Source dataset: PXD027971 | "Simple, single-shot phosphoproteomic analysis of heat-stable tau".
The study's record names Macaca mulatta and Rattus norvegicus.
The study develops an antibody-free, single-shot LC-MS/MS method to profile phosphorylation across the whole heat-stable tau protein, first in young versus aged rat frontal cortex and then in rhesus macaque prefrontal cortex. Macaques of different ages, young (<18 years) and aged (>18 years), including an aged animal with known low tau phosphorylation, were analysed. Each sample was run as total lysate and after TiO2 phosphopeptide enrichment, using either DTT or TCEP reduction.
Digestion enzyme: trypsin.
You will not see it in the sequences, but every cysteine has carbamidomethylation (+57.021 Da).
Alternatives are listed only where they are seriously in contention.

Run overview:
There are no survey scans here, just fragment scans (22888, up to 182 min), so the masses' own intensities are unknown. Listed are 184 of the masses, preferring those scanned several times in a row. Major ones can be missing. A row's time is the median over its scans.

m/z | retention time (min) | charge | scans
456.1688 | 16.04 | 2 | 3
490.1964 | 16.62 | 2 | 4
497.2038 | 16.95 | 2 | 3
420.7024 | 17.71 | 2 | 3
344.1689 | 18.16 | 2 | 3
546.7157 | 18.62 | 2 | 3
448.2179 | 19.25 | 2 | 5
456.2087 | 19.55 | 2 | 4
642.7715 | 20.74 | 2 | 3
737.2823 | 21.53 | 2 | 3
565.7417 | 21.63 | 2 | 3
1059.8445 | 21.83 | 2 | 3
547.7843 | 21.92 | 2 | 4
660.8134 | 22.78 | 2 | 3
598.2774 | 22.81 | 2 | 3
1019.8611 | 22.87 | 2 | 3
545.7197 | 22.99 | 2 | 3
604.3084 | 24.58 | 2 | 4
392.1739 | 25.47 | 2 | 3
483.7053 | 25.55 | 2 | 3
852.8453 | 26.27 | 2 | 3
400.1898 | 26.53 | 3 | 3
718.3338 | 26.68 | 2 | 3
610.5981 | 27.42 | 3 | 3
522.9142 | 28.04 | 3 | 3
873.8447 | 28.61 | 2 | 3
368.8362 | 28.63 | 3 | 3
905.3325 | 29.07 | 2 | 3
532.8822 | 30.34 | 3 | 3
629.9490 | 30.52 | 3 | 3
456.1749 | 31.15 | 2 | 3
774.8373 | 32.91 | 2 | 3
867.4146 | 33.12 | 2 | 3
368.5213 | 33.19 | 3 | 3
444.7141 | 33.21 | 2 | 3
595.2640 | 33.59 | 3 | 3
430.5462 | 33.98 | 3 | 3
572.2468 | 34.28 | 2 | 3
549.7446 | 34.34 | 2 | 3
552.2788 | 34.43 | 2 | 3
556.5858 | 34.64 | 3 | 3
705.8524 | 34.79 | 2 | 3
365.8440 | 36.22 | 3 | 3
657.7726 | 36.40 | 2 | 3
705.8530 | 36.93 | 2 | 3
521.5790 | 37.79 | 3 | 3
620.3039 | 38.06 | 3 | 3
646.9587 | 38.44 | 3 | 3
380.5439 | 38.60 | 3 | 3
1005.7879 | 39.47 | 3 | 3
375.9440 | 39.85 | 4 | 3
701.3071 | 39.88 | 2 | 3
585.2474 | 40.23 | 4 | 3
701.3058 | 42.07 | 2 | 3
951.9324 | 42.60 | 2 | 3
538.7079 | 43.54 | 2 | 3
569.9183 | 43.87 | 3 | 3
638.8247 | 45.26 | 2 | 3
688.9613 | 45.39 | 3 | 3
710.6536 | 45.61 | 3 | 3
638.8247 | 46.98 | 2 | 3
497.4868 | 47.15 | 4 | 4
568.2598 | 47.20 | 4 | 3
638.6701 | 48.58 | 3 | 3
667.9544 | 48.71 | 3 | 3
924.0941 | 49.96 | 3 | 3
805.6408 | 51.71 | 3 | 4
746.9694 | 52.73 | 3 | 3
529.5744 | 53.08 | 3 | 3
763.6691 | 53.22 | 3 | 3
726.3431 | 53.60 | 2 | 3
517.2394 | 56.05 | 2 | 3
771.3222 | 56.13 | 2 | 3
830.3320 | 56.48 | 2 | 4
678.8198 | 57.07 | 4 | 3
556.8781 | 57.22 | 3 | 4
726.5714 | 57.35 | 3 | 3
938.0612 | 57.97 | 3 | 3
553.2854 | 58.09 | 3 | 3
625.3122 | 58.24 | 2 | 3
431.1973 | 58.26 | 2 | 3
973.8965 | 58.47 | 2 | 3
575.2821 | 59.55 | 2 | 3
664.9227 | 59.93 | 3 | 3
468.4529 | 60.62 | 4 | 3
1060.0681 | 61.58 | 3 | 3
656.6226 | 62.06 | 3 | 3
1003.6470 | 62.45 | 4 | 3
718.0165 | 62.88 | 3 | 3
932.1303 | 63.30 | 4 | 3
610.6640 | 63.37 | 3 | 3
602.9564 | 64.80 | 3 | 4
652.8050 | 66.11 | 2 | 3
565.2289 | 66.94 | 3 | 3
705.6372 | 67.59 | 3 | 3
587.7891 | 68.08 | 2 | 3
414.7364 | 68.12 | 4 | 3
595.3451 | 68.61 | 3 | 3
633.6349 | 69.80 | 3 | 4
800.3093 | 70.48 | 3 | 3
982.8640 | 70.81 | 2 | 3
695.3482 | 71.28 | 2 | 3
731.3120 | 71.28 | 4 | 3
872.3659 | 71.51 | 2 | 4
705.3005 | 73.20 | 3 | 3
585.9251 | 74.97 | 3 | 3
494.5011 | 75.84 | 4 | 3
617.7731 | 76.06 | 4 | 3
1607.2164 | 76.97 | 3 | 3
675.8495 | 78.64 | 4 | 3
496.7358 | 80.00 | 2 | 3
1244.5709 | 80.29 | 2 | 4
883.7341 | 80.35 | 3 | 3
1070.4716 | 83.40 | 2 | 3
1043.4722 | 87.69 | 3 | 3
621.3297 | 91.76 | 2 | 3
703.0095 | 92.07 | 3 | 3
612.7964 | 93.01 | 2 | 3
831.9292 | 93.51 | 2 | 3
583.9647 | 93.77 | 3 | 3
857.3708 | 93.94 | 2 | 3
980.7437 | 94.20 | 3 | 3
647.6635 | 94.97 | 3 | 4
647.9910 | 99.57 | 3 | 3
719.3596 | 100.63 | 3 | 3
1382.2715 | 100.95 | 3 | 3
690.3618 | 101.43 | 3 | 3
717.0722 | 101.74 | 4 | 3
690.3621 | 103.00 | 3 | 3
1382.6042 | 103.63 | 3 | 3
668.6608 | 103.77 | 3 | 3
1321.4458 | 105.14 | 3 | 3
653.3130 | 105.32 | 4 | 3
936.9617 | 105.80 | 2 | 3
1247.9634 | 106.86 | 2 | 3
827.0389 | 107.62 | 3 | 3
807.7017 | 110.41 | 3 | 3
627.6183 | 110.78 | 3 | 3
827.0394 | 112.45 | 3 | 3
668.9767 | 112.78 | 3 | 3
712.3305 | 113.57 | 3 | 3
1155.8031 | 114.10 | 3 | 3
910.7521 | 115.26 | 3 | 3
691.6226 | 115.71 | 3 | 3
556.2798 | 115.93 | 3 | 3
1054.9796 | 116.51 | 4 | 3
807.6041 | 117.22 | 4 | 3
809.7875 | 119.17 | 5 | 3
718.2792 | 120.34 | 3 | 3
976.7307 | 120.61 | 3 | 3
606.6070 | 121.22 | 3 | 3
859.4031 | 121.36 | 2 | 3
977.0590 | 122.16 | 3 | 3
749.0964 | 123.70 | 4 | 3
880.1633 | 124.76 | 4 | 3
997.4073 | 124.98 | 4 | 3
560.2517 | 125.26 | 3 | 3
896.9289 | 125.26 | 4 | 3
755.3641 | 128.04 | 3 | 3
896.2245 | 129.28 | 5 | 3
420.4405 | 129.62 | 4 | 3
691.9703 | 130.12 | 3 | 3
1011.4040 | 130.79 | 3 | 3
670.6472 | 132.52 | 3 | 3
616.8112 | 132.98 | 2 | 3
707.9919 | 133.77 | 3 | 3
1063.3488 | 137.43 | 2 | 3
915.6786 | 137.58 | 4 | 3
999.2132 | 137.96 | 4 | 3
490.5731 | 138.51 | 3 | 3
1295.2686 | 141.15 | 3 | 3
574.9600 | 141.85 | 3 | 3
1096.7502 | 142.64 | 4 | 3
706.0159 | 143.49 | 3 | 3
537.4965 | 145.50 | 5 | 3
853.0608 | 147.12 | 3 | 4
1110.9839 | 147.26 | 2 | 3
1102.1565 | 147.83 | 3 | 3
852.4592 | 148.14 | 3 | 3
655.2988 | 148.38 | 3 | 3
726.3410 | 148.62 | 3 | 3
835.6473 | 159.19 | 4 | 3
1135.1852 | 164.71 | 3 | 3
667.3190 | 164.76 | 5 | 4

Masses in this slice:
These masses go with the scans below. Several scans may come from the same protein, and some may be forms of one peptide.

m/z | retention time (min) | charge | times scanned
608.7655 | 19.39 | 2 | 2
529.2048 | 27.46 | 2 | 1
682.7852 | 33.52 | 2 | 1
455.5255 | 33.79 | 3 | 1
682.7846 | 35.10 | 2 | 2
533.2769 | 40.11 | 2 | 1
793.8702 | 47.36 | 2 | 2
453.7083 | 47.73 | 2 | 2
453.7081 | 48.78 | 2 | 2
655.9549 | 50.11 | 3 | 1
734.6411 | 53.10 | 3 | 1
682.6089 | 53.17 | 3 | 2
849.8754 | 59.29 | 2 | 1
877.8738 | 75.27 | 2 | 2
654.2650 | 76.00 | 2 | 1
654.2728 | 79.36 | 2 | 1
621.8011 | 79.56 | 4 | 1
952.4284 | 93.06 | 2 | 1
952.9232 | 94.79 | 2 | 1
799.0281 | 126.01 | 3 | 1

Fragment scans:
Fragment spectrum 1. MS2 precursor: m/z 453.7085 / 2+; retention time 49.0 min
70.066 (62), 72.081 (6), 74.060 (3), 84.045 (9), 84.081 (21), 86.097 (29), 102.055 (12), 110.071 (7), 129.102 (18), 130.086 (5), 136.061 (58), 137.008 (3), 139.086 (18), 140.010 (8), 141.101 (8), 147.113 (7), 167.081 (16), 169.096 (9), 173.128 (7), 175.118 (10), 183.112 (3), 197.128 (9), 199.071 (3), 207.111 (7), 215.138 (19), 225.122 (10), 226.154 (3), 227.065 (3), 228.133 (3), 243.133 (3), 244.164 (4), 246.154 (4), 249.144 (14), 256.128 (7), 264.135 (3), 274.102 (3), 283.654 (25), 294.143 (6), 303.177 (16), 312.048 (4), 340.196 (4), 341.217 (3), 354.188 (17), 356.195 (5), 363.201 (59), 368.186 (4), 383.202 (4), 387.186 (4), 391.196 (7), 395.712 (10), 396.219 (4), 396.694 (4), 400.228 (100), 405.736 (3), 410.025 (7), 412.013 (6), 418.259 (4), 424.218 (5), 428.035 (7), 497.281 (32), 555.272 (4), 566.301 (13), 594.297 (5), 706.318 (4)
Rank 1: ELS[+79.9663]PPGAR (high, 99%)
Source protein: Biorientation of chromosomes in cell division 1-like 1 (Bod1l1, M0RC54, Rattus norvegicus)
What each peak is:
  400.228 y4
  70.066 P immonium
  497.281 y5
  86.097 L/I immonium
  283.654 y6-H3PO4++
  215.138 a2
  303.177 y3
  249.144 y5++
  566.301 y6-H3PO4
  102.055 a1
  225.122 b2-H2O
  175.118 y1
  84.045 E-H2O immonium
  340.196 y7-H3PO4++
  383.202 y4-NH3
  246.154 y2
  243.133 b2

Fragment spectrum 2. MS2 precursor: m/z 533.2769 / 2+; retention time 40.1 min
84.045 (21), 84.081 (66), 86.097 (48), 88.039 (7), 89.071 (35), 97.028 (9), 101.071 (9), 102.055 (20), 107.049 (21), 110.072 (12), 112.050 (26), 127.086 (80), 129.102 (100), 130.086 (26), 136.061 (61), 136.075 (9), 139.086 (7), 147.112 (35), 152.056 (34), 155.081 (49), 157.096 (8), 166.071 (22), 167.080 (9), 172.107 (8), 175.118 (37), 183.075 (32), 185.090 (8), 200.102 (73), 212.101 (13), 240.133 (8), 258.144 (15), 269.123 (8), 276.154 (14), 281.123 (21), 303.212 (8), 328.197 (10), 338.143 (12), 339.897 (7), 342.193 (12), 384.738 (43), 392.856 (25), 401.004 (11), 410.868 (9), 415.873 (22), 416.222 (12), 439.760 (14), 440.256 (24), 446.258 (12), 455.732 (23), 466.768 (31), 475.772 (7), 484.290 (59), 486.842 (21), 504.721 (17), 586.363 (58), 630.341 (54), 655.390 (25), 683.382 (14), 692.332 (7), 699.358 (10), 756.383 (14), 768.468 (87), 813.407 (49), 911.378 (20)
Rank 1: AQLS[+79.9663]PSVKR (high, 99%)
Source protein: Biorientation of chromosomes in cell division 1-like 1 (Bod1l1, M0RC54, Rattus norvegicus)
What each peak is:
  768.468 y7-H3PO4
  200.102 b2
  84.081 K-NH3 immonium
  484.290 precursor-H3PO4++
  586.363 y5
  86.097 L/I immonium
  384.738 y7-H3PO4++
  175.118 y1
  183.075 b2-NH3
  655.390 y6-H3PO4
  84.045 Q-NH3 immonium
  328.197 y6-H3PO4++
  101.071 Q immonium
  172.107 a2
  303.212 y2

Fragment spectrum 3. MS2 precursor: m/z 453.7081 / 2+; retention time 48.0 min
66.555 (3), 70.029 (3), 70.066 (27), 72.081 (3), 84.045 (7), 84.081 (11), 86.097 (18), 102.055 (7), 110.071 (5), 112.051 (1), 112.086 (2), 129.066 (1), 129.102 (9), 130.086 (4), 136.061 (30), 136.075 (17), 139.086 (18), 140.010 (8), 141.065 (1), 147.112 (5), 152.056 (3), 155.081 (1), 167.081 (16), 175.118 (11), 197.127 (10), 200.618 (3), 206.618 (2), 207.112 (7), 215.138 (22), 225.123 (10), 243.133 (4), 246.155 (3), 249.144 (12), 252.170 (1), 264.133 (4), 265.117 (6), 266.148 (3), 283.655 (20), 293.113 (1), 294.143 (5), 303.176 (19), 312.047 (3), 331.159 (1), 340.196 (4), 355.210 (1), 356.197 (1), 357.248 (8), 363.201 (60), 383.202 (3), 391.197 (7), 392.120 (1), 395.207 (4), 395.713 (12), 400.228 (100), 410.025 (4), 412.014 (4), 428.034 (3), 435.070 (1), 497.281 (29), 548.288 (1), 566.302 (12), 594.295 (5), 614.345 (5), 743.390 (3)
Same precursor as scan 1. The peaks in common include that scan's b2, y1, y2, y3, y4, y5 and y5++.
Rank 1: ELS[+79.9663]PPGAR (high, 99%)
Source protein: Biorientation of chromosomes in cell division 1-like 1 (Bod1l1, M0RC54, Rattus norvegicus)
What each peak is:
  400.228 y4
  497.281 y5
  70.066 P immonium
  215.138 a2
  283.655 y6-H3PO4++
  303.176 y3
  86.097 L/I immonium
  566.302 y6-H3PO4
  249.144 y5++
  175.118 y1
  225.123 b2-H2O
  84.045 E-H2O immonium
  102.055 a1
  340.196 y7-H3PO4++
  243.133 b2
  383.202 y4-NH3
  200.618 y4++
  246.155 y2
  112.086 R-NH3 immonium
  129.066 internal GA
  392.120 b3-H2O
  155.081 internal PG

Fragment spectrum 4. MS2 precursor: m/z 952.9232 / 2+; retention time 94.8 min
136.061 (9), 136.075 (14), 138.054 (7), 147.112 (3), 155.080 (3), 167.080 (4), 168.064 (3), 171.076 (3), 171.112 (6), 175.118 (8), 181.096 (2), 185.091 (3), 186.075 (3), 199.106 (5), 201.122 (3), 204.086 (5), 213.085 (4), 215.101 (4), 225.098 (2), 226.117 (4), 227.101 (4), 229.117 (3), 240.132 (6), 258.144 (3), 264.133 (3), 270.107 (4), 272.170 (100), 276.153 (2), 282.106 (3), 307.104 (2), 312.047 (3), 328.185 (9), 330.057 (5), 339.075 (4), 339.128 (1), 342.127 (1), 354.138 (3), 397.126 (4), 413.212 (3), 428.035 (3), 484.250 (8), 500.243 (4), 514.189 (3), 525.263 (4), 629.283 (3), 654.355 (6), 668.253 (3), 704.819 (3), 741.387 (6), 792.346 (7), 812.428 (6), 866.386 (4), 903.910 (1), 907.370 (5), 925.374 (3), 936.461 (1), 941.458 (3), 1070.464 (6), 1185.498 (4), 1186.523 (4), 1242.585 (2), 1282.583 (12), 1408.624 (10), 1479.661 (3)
Rank 1: VDLAGS[+79.9663]PDQ[+0.9840]EASGLPDPR (fairly high, 90%)
Source protein: G-protein-signaling modulator 1 (Gpsm1, Q9R080, Rattus norvegicus)
What each peak is:
  272.170 y2
  1282.583 y12
  1408.624 y14-H3PO4
  328.185 b3
  484.250 y4
  175.118 y1
  171.112 internal GL
  240.132 internal SGL-H2O
  741.387 y7
  654.355 y6
  812.428 y8
  213.085 internal PD
  525.263 b6-H3PO4
  215.101 b2
  866.386 b9-H3PO4
  229.117 internal DL
  258.144 internal SGL
  1479.661 y15-H3PO4
  941.458 y9
  185.091 internal PD-CO
  201.122 internal DL-CO
  704.819 y14-H3PO4++
  342.127 internal PDQ[+0.9840]

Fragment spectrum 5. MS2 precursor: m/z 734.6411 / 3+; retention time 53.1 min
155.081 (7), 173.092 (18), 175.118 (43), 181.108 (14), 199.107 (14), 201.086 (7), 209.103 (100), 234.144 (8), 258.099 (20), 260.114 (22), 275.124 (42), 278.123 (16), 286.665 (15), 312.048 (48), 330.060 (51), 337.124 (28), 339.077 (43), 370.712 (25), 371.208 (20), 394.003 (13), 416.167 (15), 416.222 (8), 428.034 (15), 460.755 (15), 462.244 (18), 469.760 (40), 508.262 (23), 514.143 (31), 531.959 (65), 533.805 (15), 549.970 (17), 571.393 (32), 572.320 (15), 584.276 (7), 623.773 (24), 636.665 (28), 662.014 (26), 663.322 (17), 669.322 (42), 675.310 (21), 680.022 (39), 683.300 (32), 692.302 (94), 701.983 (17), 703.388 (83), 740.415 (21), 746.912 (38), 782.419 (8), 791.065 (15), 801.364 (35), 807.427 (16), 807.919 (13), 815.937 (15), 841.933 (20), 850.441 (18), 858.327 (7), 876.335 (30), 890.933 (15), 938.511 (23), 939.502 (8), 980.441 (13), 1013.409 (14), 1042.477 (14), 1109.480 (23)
Rank 1: HAS[+79.9663]S[+79.9663]S[+79.9663]PESLKPTPAPGSRR (fairly high, 85%); or anything else (very low, 15%)
Source protein: Serine/arginine repetitive matrix 2 (Srrm2, A0A8I6A2Y2, Rattus norvegicus)
What each peak is:
  209.103 b2
  175.118 y1
  469.760 y9++
  746.912 y14++
  370.712 y7++
  938.511 y9
  740.415 y7
  701.983 precursor-H3PO4+++
  278.123 b3-H3PO4
  286.665 y5++
  572.320 y5
  460.755 y9-H2O++
  533.805 y10++
  181.108 a2

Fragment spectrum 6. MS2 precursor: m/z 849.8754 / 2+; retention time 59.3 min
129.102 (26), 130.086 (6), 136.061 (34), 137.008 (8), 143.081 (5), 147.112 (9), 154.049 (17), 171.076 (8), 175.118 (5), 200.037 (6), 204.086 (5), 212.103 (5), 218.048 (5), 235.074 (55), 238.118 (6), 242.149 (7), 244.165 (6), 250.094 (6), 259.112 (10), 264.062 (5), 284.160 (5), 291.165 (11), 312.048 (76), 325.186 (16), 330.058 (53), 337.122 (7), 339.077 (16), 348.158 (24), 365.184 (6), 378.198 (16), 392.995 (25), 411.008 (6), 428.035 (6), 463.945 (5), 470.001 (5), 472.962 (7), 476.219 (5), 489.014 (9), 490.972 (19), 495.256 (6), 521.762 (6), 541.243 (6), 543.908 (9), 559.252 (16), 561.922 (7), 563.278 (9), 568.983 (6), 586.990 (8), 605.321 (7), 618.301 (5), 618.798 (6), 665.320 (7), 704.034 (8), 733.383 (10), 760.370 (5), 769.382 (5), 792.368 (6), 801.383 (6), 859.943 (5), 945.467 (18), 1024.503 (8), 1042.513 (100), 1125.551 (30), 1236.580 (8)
Rank 1: SM[+15.9949]LQT[+79.9663]PPDQNLSGSK (high, 99%)
Source protein: Serine/arginine repetitive matrix 2 (Srrm2, A0A8I6A2Y2, Rattus norvegicus)
What each peak is:
  1042.513 y10
  235.074 b2
  1125.551 y11-H3PO4
  129.102 y1-H2O
  348.158 b3
  945.467 y9
  559.252 b5-H3PO4
  378.198 y4
  291.165 y3
  733.383 y7
  147.112 y1
  563.278 y11-H3PO4++
  171.076 b2-CH4SO
  1024.503 y10-H2O
  605.321 y6
  665.320 internal PPDQNL
  130.086 y1-NH3
  521.762 y10++
  284.160 b3-CH4SO
  476.219 b4

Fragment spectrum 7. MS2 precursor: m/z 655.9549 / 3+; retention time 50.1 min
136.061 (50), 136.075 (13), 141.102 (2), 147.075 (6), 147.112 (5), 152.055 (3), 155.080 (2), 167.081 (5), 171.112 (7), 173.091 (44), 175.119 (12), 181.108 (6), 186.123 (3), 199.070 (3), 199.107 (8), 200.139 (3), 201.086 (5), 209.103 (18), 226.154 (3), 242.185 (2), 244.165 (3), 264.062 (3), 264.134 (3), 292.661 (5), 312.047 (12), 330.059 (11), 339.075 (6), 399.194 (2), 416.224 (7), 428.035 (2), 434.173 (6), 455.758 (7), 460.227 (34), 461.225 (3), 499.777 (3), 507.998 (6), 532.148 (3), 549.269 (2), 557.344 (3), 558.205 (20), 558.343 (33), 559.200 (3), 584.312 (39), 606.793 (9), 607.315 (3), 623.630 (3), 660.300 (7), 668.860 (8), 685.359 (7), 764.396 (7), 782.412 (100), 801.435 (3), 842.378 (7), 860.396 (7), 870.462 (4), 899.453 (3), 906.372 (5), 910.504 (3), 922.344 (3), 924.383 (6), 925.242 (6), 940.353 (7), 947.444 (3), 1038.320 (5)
Rank 1: HAS[+79.9663]SS[+79.9663]PESLKPTPAPGSR (low, 40%); or HASS[+79.9663]S[+79.9663]PESLKPTPAPGSR (very low, 35%); or HAS[+79.9663]S[+79.9663]SPESLKPTPAPGSR (very low, 10%)
Localization is not certain.
Source protein: Serine/arginine repetitive matrix 2 (Srrm2, A0A8I6A2Y2, Rattus norvegicus)
What each peak is (top candidate):
  782.412 y8
  584.312 y6
  209.103 b2
  175.119 y1
  668.860 y13++
  416.224 y4
  685.359 y7
  455.758 y9++
  764.396 y8-H2O
  181.108 a2
  925.242 b8-H2O
  292.661 y6++
  1038.320 b9-H2O
  910.504 y9
  532.148 b5-H3PO4
  399.194 y4-NH3

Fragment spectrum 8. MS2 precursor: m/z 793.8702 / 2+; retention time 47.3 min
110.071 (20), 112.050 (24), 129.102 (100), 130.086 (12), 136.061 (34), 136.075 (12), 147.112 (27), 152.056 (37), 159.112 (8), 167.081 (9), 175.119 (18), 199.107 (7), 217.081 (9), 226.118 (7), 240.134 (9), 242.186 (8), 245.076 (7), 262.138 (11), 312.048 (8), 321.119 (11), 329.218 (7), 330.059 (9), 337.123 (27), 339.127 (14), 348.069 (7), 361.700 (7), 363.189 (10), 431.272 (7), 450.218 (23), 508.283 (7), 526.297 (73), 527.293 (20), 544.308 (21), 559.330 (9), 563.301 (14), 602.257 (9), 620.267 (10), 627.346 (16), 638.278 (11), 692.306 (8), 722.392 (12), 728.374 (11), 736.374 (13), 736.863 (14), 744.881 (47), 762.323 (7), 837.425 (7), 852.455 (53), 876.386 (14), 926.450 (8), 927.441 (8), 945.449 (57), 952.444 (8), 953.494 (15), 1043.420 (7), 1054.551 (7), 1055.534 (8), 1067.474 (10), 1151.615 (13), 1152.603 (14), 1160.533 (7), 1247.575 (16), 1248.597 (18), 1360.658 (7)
Rank 1: KLSSQPS[+79.9663]TDISTDK (medium, 75%); or KLSSQPST[+79.9663]DISTDK (very low, 20%)
Localization is not certain.
Source protein: Biorientation of chromosomes in cell division 1-like 1 (Bod1l1, M0RC54, Rattus norvegicus)
What each peak is (top candidate):
  129.102 y1-H2O
  526.297 b5-H2O
  945.449 y9-H3PO4
  744.881 precursor-H3PO4++
  147.112 y1
  450.218 y4
  544.308 b5
  1247.575 y12-H3PO4
  563.301 y5
  130.086 y1-NH3
  262.138 y2
  363.189 y3
  242.186 b2
  926.450 b9-H3PO4
  1160.533 y11-H3PO4
  1360.658 y13-H3PO4
  1043.420 y9
  329.218 b3

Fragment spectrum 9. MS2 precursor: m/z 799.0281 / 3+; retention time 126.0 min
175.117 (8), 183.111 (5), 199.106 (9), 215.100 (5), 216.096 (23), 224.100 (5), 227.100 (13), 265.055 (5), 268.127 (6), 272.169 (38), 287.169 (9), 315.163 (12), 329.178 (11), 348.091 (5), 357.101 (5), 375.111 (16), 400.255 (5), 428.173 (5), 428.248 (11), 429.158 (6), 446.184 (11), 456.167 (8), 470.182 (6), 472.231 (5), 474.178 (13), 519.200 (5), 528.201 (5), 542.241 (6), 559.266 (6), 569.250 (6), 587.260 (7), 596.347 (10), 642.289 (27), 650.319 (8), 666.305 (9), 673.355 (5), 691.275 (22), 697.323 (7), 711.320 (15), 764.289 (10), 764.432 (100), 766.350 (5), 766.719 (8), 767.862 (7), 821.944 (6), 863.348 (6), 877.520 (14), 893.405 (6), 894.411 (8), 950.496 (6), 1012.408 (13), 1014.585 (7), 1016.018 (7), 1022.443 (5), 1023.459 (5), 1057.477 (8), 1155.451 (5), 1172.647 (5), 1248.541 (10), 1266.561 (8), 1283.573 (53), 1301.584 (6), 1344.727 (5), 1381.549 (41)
Rank 1: GSDDVLLSGAVPEYEVGHMS[+79.9663]PR (high, 99%)
Source protein: Biorientation of chromosomes in cell division 1-like 1 (Bod1l1, M0RC54, Rattus norvegicus)
What each peak is:
  1283.573 y11-H3PO4
  1381.549 y11
  272.169 y2
  642.289 y11-H3PO4++
  216.096 internal SGA
  691.275 y11++
  375.111 b4
  474.178 b5
  227.100 internal PE
  315.163 internal SGAV
  329.178 internal LSGA
  446.184 a5
  764.289 y6
  199.106 internal PE-CO
  666.305 y6-H3PO4
  894.411 y8-H3PO4
  175.117 y1
  1057.477 y9-H3PO4
  456.167 b5-H2O
  587.260 b6
  863.348 y7
  569.250 b6-H2O
  559.266 a6
  1155.451 y9
  357.101 b4-H2O
  519.200 internal PEYE
  265.055 internal S[+79.9663]P
  472.231 y4-H3PO4
  215.100 internal DV

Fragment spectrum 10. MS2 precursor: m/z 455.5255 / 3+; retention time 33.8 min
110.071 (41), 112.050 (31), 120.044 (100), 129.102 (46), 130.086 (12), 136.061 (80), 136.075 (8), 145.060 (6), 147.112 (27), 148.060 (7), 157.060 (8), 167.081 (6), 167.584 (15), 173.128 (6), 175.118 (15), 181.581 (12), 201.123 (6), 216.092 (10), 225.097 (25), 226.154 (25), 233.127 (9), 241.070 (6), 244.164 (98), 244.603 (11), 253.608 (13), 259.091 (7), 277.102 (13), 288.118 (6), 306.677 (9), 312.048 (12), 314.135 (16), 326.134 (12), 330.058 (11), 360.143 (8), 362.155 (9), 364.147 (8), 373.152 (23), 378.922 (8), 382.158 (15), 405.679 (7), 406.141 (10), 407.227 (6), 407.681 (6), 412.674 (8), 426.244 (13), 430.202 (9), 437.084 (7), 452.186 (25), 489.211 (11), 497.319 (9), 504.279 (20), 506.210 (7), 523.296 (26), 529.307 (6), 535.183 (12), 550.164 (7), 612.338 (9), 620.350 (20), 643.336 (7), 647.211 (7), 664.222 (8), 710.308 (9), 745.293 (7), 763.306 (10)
Rank 1: HSHS[+79.9663]GSTSPYPK (very low, 35%); or HSHSGS[+79.9663]TSPYPK (very low, 30%); or HSHSGSTS[+79.9663]PYPK (very low, 25%)
Localization is not certain.
Source protein: Serine/arginine repetitive matrix 2 (Srrm2, A0A8I6A2Y2, Rattus norvegicus)
What each peak is (top candidate):
  244.164 y2
  129.102 y1-H2O
  110.071 H immonium
  147.112 y1
  225.097 b2
  226.154 y2-H2O
  504.279 y4
  382.158 b8-H3PO4++
  130.086 y1-NH3
  181.581 b3++
  244.603 b5-H3PO4++
  763.306 b8-H3PO4
  216.092 b4-H3PO4++
  362.155 b3
  136.075 Y immonium
  288.118 b6-H3PO4++
  407.227 y3

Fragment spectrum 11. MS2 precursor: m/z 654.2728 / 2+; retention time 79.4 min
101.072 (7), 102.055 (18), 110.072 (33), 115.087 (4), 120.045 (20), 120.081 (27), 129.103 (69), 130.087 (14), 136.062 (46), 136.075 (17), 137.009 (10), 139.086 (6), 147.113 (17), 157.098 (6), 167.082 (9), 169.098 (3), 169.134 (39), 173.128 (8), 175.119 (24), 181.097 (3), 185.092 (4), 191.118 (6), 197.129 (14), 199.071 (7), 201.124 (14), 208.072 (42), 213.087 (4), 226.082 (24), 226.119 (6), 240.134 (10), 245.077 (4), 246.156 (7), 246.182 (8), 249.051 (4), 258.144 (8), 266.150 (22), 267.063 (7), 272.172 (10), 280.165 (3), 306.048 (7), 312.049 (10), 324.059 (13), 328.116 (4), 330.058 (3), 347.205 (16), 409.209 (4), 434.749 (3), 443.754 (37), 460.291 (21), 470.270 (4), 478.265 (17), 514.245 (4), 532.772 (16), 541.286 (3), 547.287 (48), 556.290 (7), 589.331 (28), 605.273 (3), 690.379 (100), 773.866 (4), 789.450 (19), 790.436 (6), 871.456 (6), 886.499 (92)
Rank 1: S[+79.9663]SS[+79.9663]PVTELTAR (low, 50%); or SS[+79.9663]S[+79.9663]PVTELTAR (low, 40%); or anything else (very low, 10%)
Localization is not certain.
Source protein: Serine/arginine repetitive matrix 2 (Srrm2, A0A8I6A2Y2, Rattus norvegicus)
What each peak is (top candidate):
  690.379 y6
  886.499 y8
  443.754 y8++
  589.331 y5
  175.119 y1
  460.291 y4
  789.450 y7
  102.055 E immonium
  478.265 y9-H3PO4++
  347.205 y3
  324.059 b3-H3PO4
  246.156 y2
  434.749 y8-H2O++

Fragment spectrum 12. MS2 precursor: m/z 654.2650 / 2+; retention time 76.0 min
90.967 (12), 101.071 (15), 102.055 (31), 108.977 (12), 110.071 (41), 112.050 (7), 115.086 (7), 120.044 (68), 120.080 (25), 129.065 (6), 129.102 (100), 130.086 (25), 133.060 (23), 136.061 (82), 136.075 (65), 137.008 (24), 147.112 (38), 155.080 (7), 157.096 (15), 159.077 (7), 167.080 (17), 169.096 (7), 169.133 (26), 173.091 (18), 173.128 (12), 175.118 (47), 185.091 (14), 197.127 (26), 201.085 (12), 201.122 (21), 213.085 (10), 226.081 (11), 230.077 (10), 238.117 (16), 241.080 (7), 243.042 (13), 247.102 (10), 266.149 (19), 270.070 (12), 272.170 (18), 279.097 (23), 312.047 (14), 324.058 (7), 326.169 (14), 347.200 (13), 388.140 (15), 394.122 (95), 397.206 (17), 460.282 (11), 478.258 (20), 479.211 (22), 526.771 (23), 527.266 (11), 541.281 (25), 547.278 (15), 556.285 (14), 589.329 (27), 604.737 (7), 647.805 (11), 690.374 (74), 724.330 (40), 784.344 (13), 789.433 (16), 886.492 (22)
Rank 1: SS[+79.9663]S[+79.9663]PVTELTAR (low, 60%); or S[+79.9663]SS[+79.9663]PVTELTAR (very low, 35%)
Localization is not certain.
Source protein: Serine/arginine repetitive matrix 2 (Srrm2, A0A8I6A2Y2, Rattus norvegicus)
What each peak is (top candidate):
  690.374 y6
  175.118 y1
  102.055 E immonium
  589.329 y5
  886.492 y8
  478.258 y9-H3PO4++
  789.433 y7
  347.200 y3
  460.282 y4
  324.058 b3-H3PO4

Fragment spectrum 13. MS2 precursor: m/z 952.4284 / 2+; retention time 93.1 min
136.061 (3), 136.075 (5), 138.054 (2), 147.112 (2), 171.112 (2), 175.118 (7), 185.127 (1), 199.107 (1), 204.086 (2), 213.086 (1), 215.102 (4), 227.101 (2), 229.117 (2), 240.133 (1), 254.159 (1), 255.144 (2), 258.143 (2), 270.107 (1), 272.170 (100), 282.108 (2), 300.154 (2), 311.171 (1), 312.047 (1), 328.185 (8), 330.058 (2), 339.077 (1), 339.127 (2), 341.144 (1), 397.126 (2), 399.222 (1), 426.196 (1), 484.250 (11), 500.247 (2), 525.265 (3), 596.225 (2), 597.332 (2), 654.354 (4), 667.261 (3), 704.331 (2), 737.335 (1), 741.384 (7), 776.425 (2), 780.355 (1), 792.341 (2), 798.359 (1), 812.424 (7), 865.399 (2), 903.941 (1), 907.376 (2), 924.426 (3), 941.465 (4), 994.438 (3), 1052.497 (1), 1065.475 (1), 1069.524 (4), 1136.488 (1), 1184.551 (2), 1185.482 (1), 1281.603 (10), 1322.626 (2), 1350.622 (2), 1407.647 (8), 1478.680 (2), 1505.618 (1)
Relative to scan 4, the neutral mass is about 0.99 Da lighter. Recurring here: scan 4's b3, y1, y2, y4, y6, y7, y8 and y9. Moved by the same mass: scan 4's y12 to 1281.603.
Rank 1: VDLAGS[+79.9663]PDQEASGLPDPR (high, 99%)
Source protein: G-protein-signaling modulator 1 (Gpsm1, Q9R080, Rattus norvegicus)
What each peak is:
  272.170 y2
  484.250 y4
  1281.603 y12
  328.185 b3
  1407.647 y14-H3PO4
  175.118 y1
  812.424 y8
  741.384 y7
  654.354 y6
  941.465 y9
  1069.524 y10
  215.102 b2
  525.265 b6-H3PO4
  994.438 b10-H3PO4
  1184.551 y11
  255.144 y2-NH3
  1322.626 b14-H3PO4
  300.154 internal DLA
  865.399 b9-H3PO4
  704.331 y14-H3PO4++
  229.117 internal DL
  1478.680 y15-H3PO4
  597.332 y5
  258.143 internal SGL
  171.112 internal GL
  1350.622 y13-H3PO4
  240.133 internal SGL-H2O
  399.222 b4
  254.159 y2-H2O
  1065.475 b11-H3PO4
  185.127 internal LA
  1052.497 y10-NH3
  1505.618 y14
  213.086 internal PD
  341.144 internal PDQ

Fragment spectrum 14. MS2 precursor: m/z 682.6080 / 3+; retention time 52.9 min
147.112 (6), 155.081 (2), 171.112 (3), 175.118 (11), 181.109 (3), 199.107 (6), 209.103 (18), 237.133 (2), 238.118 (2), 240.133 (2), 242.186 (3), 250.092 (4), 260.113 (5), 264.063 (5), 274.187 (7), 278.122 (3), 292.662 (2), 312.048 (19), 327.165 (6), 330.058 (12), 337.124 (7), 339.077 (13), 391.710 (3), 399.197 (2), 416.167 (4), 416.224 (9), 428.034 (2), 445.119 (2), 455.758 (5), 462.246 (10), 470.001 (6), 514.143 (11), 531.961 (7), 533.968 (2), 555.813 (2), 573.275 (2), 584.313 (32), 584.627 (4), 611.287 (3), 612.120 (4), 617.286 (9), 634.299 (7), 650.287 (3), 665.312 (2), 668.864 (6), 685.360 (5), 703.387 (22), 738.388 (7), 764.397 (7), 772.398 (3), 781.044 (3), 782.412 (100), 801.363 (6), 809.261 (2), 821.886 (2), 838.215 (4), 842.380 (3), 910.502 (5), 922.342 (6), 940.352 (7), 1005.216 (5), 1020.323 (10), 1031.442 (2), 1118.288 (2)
Relative to scan 5, this peptide measures about 156.10 Da lighter. The peaks in common include that scan's b2 and y1. Shifted by that mass, divided by the ion's charge: that scan's y5 to 416.224 (y4 here), y7 to 584.313 (y6 here), y7++ to 292.662 (y6++ here), y9 to 782.412 (y8 here), y9++ to 391.710 (y8++ here).
Rank 1: HAS[+79.9663]S[+79.9663]S[+79.9663]PESLKPTPAPGSR (high, 99%)
Source protein: Serine/arginine repetitive matrix 2 (Srrm2, A0A8I6A2Y2, Rattus norvegicus)
What each peak is:
  782.412 y8
  584.313 y6
  209.103 b2
  175.118 y1
  416.224 y4
  764.397 y8-H2O
  668.864 y13++
  199.107 internal PT
  1005.216 b8-H2O
  685.360 y7
  455.758 y9++
  910.502 y9
  612.120 b5-H3PO4
  838.215 b7-H3PO4
  391.710 y8++
  171.112 internal PT-CO
  242.186 internal LK
  181.109 a2
  278.122 b3-H3PO4
  292.662 y6++
  445.119 b4-H3PO4
  555.813 y11++
  155.081 internal PG
  1118.288 b9-H2O
  399.197 y4-NH3

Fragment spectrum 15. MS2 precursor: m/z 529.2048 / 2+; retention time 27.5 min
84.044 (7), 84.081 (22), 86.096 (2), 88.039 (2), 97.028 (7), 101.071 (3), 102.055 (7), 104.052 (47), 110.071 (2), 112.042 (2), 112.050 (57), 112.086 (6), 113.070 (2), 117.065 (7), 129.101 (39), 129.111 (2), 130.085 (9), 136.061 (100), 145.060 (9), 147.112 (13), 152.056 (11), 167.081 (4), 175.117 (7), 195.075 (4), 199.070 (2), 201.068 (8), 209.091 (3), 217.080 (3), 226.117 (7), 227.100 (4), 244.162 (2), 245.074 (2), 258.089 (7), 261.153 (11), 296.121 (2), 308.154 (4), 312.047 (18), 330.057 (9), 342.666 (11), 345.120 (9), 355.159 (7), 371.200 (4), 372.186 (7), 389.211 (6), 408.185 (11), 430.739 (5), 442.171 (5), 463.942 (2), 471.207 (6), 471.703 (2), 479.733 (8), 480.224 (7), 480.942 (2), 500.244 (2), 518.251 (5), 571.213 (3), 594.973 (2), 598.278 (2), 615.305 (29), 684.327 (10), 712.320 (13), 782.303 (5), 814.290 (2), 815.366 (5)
Rank 1: SGMS[+79.9663]PEQNK (high, 99%)
Source protein: Serine/arginine repetitive matrix 2 (Srrm2, A0A8I6A2Y2, Rattus norvegicus)
What each peak is:
  104.052 M immonium
  129.101 y1-H2O
  615.305 y5
  84.081 K-NH3 immonium
  147.112 y1
  408.185 y7-H3PO4++
  261.153 y2
  342.666 y6-H3PO4++
  684.327 y6-H3PO4
  130.085 y1-NH3
  145.060 b2
  345.120 b4-H3PO4
  117.065 a2
  258.089 b3-H2O
  84.044 E-H2O immonium
  372.186 y3-NH3
  355.159 internal PEQ
  102.055 E immonium
  389.211 y3
  782.303 y6
  442.171 b5-H3PO4
  815.366 y7-H3PO4
  518.251 y4
  371.200 y3-H2O
  308.154 y5++
  571.213 b6-H3PO4
  101.071 Q immonium
  598.278 y5-NH3
  500.244 y4-H2O

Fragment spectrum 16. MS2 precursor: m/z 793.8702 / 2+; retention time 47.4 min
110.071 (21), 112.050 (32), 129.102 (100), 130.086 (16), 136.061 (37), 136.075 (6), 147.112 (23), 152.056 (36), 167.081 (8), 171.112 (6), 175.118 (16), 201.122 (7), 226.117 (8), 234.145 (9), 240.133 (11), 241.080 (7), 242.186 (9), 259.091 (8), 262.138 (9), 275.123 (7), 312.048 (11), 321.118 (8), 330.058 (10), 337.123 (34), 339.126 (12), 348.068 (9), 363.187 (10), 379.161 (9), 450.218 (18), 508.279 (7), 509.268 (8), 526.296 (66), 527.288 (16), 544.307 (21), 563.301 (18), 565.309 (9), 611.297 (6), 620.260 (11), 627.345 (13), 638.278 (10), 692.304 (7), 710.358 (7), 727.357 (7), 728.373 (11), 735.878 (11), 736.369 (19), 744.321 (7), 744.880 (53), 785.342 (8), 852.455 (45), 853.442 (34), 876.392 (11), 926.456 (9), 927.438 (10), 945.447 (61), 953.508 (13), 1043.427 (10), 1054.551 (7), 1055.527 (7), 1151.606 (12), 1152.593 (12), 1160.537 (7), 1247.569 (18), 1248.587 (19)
Rank 1: KLSSQPS[+79.9663]TDISTDK (medium, 75%); or KLSSQPST[+79.9663]DISTDK (very low, 25%)
Localization is not certain.
Source protein: Biorientation of chromosomes in cell division 1-like 1 (Bod1l1, M0RC54, Rattus norvegicus)
What each peak is (top candidate):
  129.102 y1-H2O
  526.296 b5-H2O
  945.447 y9-H3PO4
  744.880 precursor-H3PO4++
  147.112 y1
  544.307 b5
  450.218 y4
  563.301 y5
  1247.569 y12-H3PO4
  130.086 y1-NH3
  363.187 y3
  1043.427 y9
  242.186 b2
  926.456 b9-H3PO4
  262.138 y2
  1160.537 y11-H3PO4

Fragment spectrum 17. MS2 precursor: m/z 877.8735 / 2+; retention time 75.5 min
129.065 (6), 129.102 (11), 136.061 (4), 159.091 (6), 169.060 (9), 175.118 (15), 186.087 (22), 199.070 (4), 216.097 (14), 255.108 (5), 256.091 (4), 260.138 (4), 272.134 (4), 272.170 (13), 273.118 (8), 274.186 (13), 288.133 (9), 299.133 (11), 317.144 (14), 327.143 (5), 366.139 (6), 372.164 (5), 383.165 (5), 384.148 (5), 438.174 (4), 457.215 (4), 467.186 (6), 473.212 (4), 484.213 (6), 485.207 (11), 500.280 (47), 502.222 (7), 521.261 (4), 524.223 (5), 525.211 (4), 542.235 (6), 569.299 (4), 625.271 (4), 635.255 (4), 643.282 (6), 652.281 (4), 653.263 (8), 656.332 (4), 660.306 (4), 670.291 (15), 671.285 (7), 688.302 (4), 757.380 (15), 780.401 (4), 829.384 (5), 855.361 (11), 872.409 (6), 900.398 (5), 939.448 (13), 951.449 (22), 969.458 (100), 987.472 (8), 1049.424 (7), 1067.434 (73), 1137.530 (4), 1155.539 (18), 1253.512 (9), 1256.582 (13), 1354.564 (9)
Rank 1: GQSQTWPDTSS[+79.9663]PEVR (fairly high, 95%)
Source protein: Serine/arginine repetitive matrix 2 (Srrm2, A0A8I6A2Y2, Rattus norvegicus)
What each peak is:
  969.458 y9-H3PO4
  1067.434 y9
  500.280 y4
  186.087 b2
  1155.539 y10-H3PO4
  670.291 b6-H2O
  757.380 y7-H3PO4
  175.118 y1
  216.097 internal QS
  317.144 internal SQT
  274.186 y2
  1256.582 y11-H3PO4
  299.133 internal SQT-H2O
  855.361 y7
  169.060 b2-NH3
  1253.512 y10
  1354.564 y11
  288.133 internal TW
  273.118 b3
  502.222 b5
  1049.424 y9-H2O
  159.091 W immonium
  484.213 b5-H2O
  872.409 y8-H3PO4
  255.108 b3-H2O
  383.165 b4-H2O
  384.148 b4-NH3
  569.299 y5-H3PO4
  656.332 y6-H3PO4
  256.091 b3-NH3
  660.306 a6
  688.302 b6
  260.138 internal TW-CO

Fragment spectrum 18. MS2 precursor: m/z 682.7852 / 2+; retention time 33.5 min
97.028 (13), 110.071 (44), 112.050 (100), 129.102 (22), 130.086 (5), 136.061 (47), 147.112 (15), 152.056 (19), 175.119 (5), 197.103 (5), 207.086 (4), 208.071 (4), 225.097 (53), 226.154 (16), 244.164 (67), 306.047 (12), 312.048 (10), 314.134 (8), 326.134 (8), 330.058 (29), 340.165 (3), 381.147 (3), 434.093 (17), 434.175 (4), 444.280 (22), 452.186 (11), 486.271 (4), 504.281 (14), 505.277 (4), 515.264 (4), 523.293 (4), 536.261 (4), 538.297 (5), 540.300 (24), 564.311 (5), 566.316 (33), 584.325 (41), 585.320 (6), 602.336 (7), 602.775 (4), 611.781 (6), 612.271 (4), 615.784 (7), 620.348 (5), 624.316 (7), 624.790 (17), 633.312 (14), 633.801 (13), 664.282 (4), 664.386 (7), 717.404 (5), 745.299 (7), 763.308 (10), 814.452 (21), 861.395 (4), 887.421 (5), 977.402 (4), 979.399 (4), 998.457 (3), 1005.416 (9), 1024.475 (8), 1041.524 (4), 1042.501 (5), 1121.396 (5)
Rank 1: HSHS[+79.9663]GSTSPYPK (medium, 65%); or HSHSGSTS[+79.9663]PYPK (very low, 15%); or anything else (very low, 20%)
Localization is not certain.
Source protein: Serine/arginine repetitive matrix 2 (Srrm2, A0A8I6A2Y2, Rattus norvegicus), if the peptide is right
What each peak is (top candidate):
  244.164 y2
  225.097 b2
  110.071 H immonium
  129.102 y1-H2O
  226.154 y2-H2O
  147.112 y1
  504.281 y4
  763.308 b8-H3PO4
  197.103 a2
  1121.396 b10
  130.086 y1-NH3
  486.271 y4-H2O
  207.086 b2-H2O

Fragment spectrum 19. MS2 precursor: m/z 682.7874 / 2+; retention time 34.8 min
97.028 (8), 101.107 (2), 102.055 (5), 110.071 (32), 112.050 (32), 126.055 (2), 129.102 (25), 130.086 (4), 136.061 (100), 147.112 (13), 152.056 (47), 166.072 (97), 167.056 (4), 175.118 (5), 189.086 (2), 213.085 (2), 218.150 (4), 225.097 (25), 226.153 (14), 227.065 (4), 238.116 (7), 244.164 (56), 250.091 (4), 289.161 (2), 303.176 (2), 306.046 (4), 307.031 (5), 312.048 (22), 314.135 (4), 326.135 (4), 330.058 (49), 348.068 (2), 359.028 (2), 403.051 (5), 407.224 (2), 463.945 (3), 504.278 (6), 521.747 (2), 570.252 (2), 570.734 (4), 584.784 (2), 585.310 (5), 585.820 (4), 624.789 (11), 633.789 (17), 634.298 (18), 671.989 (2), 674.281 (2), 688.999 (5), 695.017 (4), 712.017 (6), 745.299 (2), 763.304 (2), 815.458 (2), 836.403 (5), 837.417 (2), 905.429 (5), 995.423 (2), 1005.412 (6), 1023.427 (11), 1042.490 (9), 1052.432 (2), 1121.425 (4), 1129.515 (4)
Rank 1: HSHS[+79.9663]GSTSPYPK (fairly high, 95%)
Source protein: Serine/arginine repetitive matrix 2 (Srrm2, A0A8I6A2Y2, Rattus norvegicus)
What each peak is:
  244.164 y2
  110.071 H immonium
  129.102 y1-H2O
  225.097 b2
  633.789 precursor-H3PO4++
  226.153 y2-H2O
  147.112 y1
  1023.427 b10-H3PO4
  1042.490 y10-H3PO4
  504.278 y4
  905.429 y9-H3PO4
  836.403 y8
  1129.515 y11-H3PO4
  570.734 y10++
  130.086 y1-NH3
  674.281 precursor-NH3++
  101.107 K immonium
  763.304 b8-H3PO4
  521.747 y10-H3PO4++
  407.224 y3

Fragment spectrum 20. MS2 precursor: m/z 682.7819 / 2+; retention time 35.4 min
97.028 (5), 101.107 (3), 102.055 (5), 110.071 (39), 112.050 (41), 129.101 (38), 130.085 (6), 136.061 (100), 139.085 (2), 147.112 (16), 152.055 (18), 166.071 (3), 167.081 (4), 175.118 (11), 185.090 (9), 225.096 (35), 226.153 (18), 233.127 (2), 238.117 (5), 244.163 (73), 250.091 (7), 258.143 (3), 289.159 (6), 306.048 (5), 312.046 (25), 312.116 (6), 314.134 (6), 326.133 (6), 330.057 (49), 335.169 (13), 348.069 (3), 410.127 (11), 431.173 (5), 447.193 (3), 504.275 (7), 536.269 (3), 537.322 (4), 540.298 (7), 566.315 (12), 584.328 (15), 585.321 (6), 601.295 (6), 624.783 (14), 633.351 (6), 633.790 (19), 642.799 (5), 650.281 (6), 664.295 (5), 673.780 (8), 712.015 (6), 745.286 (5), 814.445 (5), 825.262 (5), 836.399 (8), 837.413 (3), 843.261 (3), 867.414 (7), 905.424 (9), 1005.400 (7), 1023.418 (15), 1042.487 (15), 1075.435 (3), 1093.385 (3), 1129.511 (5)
The same precursor as scan 19. Shared peaks include that scan's b2, y1, y2, y4 and y8.
Rank 1: HSHS[+79.9663]GSTSPYPK (fairly high, 85%); or anything else (very low, 15%)
Source protein: Serine/arginine repetitive matrix 2 (Srrm2, A0A8I6A2Y2, Rattus norvegicus)
What each peak is:
  244.163 y2
  110.071 H immonium
  129.101 y1-H2O
  225.096 b2
  633.790 precursor-H3PO4++
  226.153 y2-H2O
  147.112 y1
  1042.487 y10-H3PO4
  1023.418 b10-H3PO4
  905.424 y9-H3PO4
  673.780 precursor-H2O++
  836.399 y8
  504.275 y4
  130.085 y1-NH3
  1129.511 y11-H3PO4
  431.173 b4-H3PO4
  101.107 K immonium

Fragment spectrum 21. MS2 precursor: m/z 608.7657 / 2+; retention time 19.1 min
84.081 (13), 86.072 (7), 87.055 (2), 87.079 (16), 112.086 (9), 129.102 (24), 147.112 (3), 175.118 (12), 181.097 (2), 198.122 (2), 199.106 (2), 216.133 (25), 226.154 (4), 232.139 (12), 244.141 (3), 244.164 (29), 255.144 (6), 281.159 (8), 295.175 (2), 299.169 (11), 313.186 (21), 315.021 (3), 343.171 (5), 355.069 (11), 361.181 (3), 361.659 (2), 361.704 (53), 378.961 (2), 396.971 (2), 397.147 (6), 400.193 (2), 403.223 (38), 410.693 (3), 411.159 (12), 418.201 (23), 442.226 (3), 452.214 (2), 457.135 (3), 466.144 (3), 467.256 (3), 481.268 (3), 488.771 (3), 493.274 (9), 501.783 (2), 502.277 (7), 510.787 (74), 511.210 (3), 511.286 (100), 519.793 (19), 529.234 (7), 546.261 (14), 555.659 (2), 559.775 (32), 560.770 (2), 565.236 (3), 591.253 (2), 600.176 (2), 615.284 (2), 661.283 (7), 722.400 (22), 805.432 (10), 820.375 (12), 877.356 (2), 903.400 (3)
Rank 1: SKT[+79.9663]PPRQS[+79.9663]R (fairly high, 90%)
Source protein: Serine/arginine repetitive matrix 2 (Srrm2, A0A8I6A2Y2, Rattus norvegicus)
What each peak is:
  361.704 y6-H3PO4++
  559.775 precursor-H3PO4++
  216.133 b2
  722.400 y6-H3PO4
  84.081 K-NH3 immonium
  820.375 y6
  175.118 y1
  299.169 b3-H3PO4
  112.086 R-NH3 immonium
  493.274 b5-H3PO4
  397.147 b3
  410.693 y6++
  244.141 y2-H3PO4
  591.253 b5
  198.122 b2-H2O
  452.214 y7-H3PO4++
  199.106 b2-NH3

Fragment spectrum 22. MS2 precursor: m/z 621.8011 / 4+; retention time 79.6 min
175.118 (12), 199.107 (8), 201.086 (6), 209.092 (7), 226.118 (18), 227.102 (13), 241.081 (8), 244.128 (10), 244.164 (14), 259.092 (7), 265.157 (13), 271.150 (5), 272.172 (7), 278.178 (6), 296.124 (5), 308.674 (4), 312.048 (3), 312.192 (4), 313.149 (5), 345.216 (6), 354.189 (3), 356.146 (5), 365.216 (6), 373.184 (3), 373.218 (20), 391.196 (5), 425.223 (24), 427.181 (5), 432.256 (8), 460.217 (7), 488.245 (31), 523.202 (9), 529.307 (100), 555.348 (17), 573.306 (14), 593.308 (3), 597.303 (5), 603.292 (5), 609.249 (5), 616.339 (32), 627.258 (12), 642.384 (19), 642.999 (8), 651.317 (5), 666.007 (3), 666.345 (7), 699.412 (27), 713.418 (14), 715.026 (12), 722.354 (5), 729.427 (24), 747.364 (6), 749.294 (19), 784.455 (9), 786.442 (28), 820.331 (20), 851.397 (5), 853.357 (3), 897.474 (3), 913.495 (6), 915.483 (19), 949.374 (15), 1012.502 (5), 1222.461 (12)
Rank 1: DKFS[+79.9663]PTQDRPESSTVLKDTPR (fairly high, 90%)
Source protein: Serine/arginine repetitive matrix 2 (Srrm2, A0A8I6A2Y2, Rattus norvegicus)
What each peak is:
  616.339 y5
  488.245 y4
  729.427 y6
  373.218 y3
  820.331 b14-NH3++
  226.118 b2-H2O
  227.102 b2-NH3
  175.118 y1
  244.128 b2
  642.999 y17+++
  460.217 b4-H3PO4
  272.172 y2
  365.216 y6++
  391.196 b3
  597.303 precursor-H3PO4++++
  308.674 y5++
  373.184 b3-H2O

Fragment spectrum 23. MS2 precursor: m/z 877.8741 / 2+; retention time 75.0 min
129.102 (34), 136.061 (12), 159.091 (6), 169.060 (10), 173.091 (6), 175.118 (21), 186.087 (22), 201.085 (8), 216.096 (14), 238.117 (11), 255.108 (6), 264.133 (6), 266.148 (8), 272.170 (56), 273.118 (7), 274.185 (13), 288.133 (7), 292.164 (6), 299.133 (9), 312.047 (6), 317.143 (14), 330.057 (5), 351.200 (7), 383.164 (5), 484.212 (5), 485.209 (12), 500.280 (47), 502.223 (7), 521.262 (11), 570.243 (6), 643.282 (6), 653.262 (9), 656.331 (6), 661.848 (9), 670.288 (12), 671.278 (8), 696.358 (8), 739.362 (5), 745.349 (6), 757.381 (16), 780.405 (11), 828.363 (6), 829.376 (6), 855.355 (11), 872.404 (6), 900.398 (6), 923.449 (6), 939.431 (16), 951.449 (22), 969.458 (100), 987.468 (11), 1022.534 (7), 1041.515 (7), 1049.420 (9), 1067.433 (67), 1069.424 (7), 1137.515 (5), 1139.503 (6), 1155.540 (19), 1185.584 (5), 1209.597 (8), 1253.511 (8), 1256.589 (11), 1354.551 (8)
The same precursor as scan 17. The peaks in common include scan 17's b5, y1, y2, y4, y7, y9, y10 and y11.
Rank 1: GQSQTWPDTSS[+79.9663]PEVR (fairly high, 85%); or GQSQTWPDTS[+79.9663]SPEVR (very low, 15%)
Localization is not certain.
Source protein: Serine/arginine repetitive matrix 2 (Srrm2, A0A8I6A2Y2, Rattus norvegicus)
What each peak is (top candidate):
  969.458 y9-H3PO4
  1067.433 y9
  500.280 y4
  186.087 b2
  175.118 y1
  1155.540 y10-H3PO4
  757.381 y7-H3PO4
  317.143 internal SQT
  216.096 internal QS
  274.185 y2
  670.288 b6-H2O
  855.355 y7
  1256.589 y11-H3PO4
  169.060 b2-NH3
  299.133 internal SQT-H2O
  1049.420 y9-H2O
  1354.551 y11
  671.278 b6-NH3
  1253.511 y10
  502.223 b5
  273.118 b3
  288.133 internal TW
  656.331 y6-H3PO4
  872.404 y8-H3PO4
  255.108 b3-H2O
  159.091 W immonium
  383.164 b4-H2O
  484.212 b5-H2O

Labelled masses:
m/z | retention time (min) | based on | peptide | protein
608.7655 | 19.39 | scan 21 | SKT[+79.9663]PPRQS[+79.9663]R | Srrm2
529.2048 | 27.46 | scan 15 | SGMS[+79.9663]PEQNK | Srrm2
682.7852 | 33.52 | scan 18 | HSHS[+79.9663]GSTSPYPK (uncertain) | Srrm2, if the peptide is right
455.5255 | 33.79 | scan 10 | HSHS[+79.9663]GSTSPYPK (site uncertain) | Srrm2
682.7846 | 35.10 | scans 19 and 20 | HSHS[+79.9663]GSTSPYPK | Srrm2
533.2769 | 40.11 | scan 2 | AQLS[+79.9663]PSVKR | Bod1l1
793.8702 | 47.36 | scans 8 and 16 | KLSSQPS[+79.9663]TDISTDK (site uncertain) | Bod1l1
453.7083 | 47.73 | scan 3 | ELS[+79.9663]PPGAR | Bod1l1
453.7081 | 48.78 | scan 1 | ELS[+79.9663]PPGAR | Bod1l1
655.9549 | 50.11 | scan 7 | HAS[+79.9663]SS[+79.9663]PESLKPTPAPGSR (site uncertain) | Srrm2
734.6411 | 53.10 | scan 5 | HAS[+79.9663]S[+79.9663]S[+79.9663]PESLKPTPAPGSRR | Srrm2
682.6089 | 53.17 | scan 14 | HAS[+79.9663]S[+79.9663]S[+79.9663]PESLKPTPAPGSR | Srrm2
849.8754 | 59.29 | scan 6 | SM[+15.9949]LQT[+79.9663]PPDQNLSGSK | Srrm2
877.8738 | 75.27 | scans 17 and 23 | GQSQTWPDTSS[+79.9663]PEVR | Srrm2
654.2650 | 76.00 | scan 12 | SS[+79.9663]S[+79.9663]PVTELTAR (site uncertain) | Srrm2
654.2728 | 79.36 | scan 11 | S[+79.9663]SS[+79.9663]PVTELTAR (site uncertain) | Srrm2
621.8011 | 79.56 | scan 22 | DKFS[+79.9663]PTQDRPESSTVLKDTPR | Srrm2
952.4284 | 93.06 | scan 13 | VDLAGS[+79.9663]PDQEASGLPDPR | Gpsm1
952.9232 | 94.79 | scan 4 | VDLAGS[+79.9663]PDQ[+0.9840]EASGLPDPR | Gpsm1
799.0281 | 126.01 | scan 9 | GSDDVLLSGAVPEYEVGHMS[+79.9663]PR | Bod1l1

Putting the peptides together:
- Scans 1, 2, 3, 8, 9 and 16: 4 peptides of Biorientation of chromosomes in cell division 1-like 1 (Bod1l1, M0RC54, Rattus norvegicus). These scans cover residues 235-248, 1989-2010, 3004-3012 and 3015-3022 of its 3039 residues.
- Scans 5, 6, 7, 10, 11, 12, 14, 15, 17, 19, 20, 21, 22 and 23: 9 peptides of Serine/arginine repetitive matrix 2 (Srrm2, A0A8I6A2Y2, Rattus norvegicus). These scans cover residues 430-448, 802-810, 959-985, 1030-1044, 1068-1078, 1096-1104 and 1150-1170 of its 2707 residues. Scan 18 may belong here too.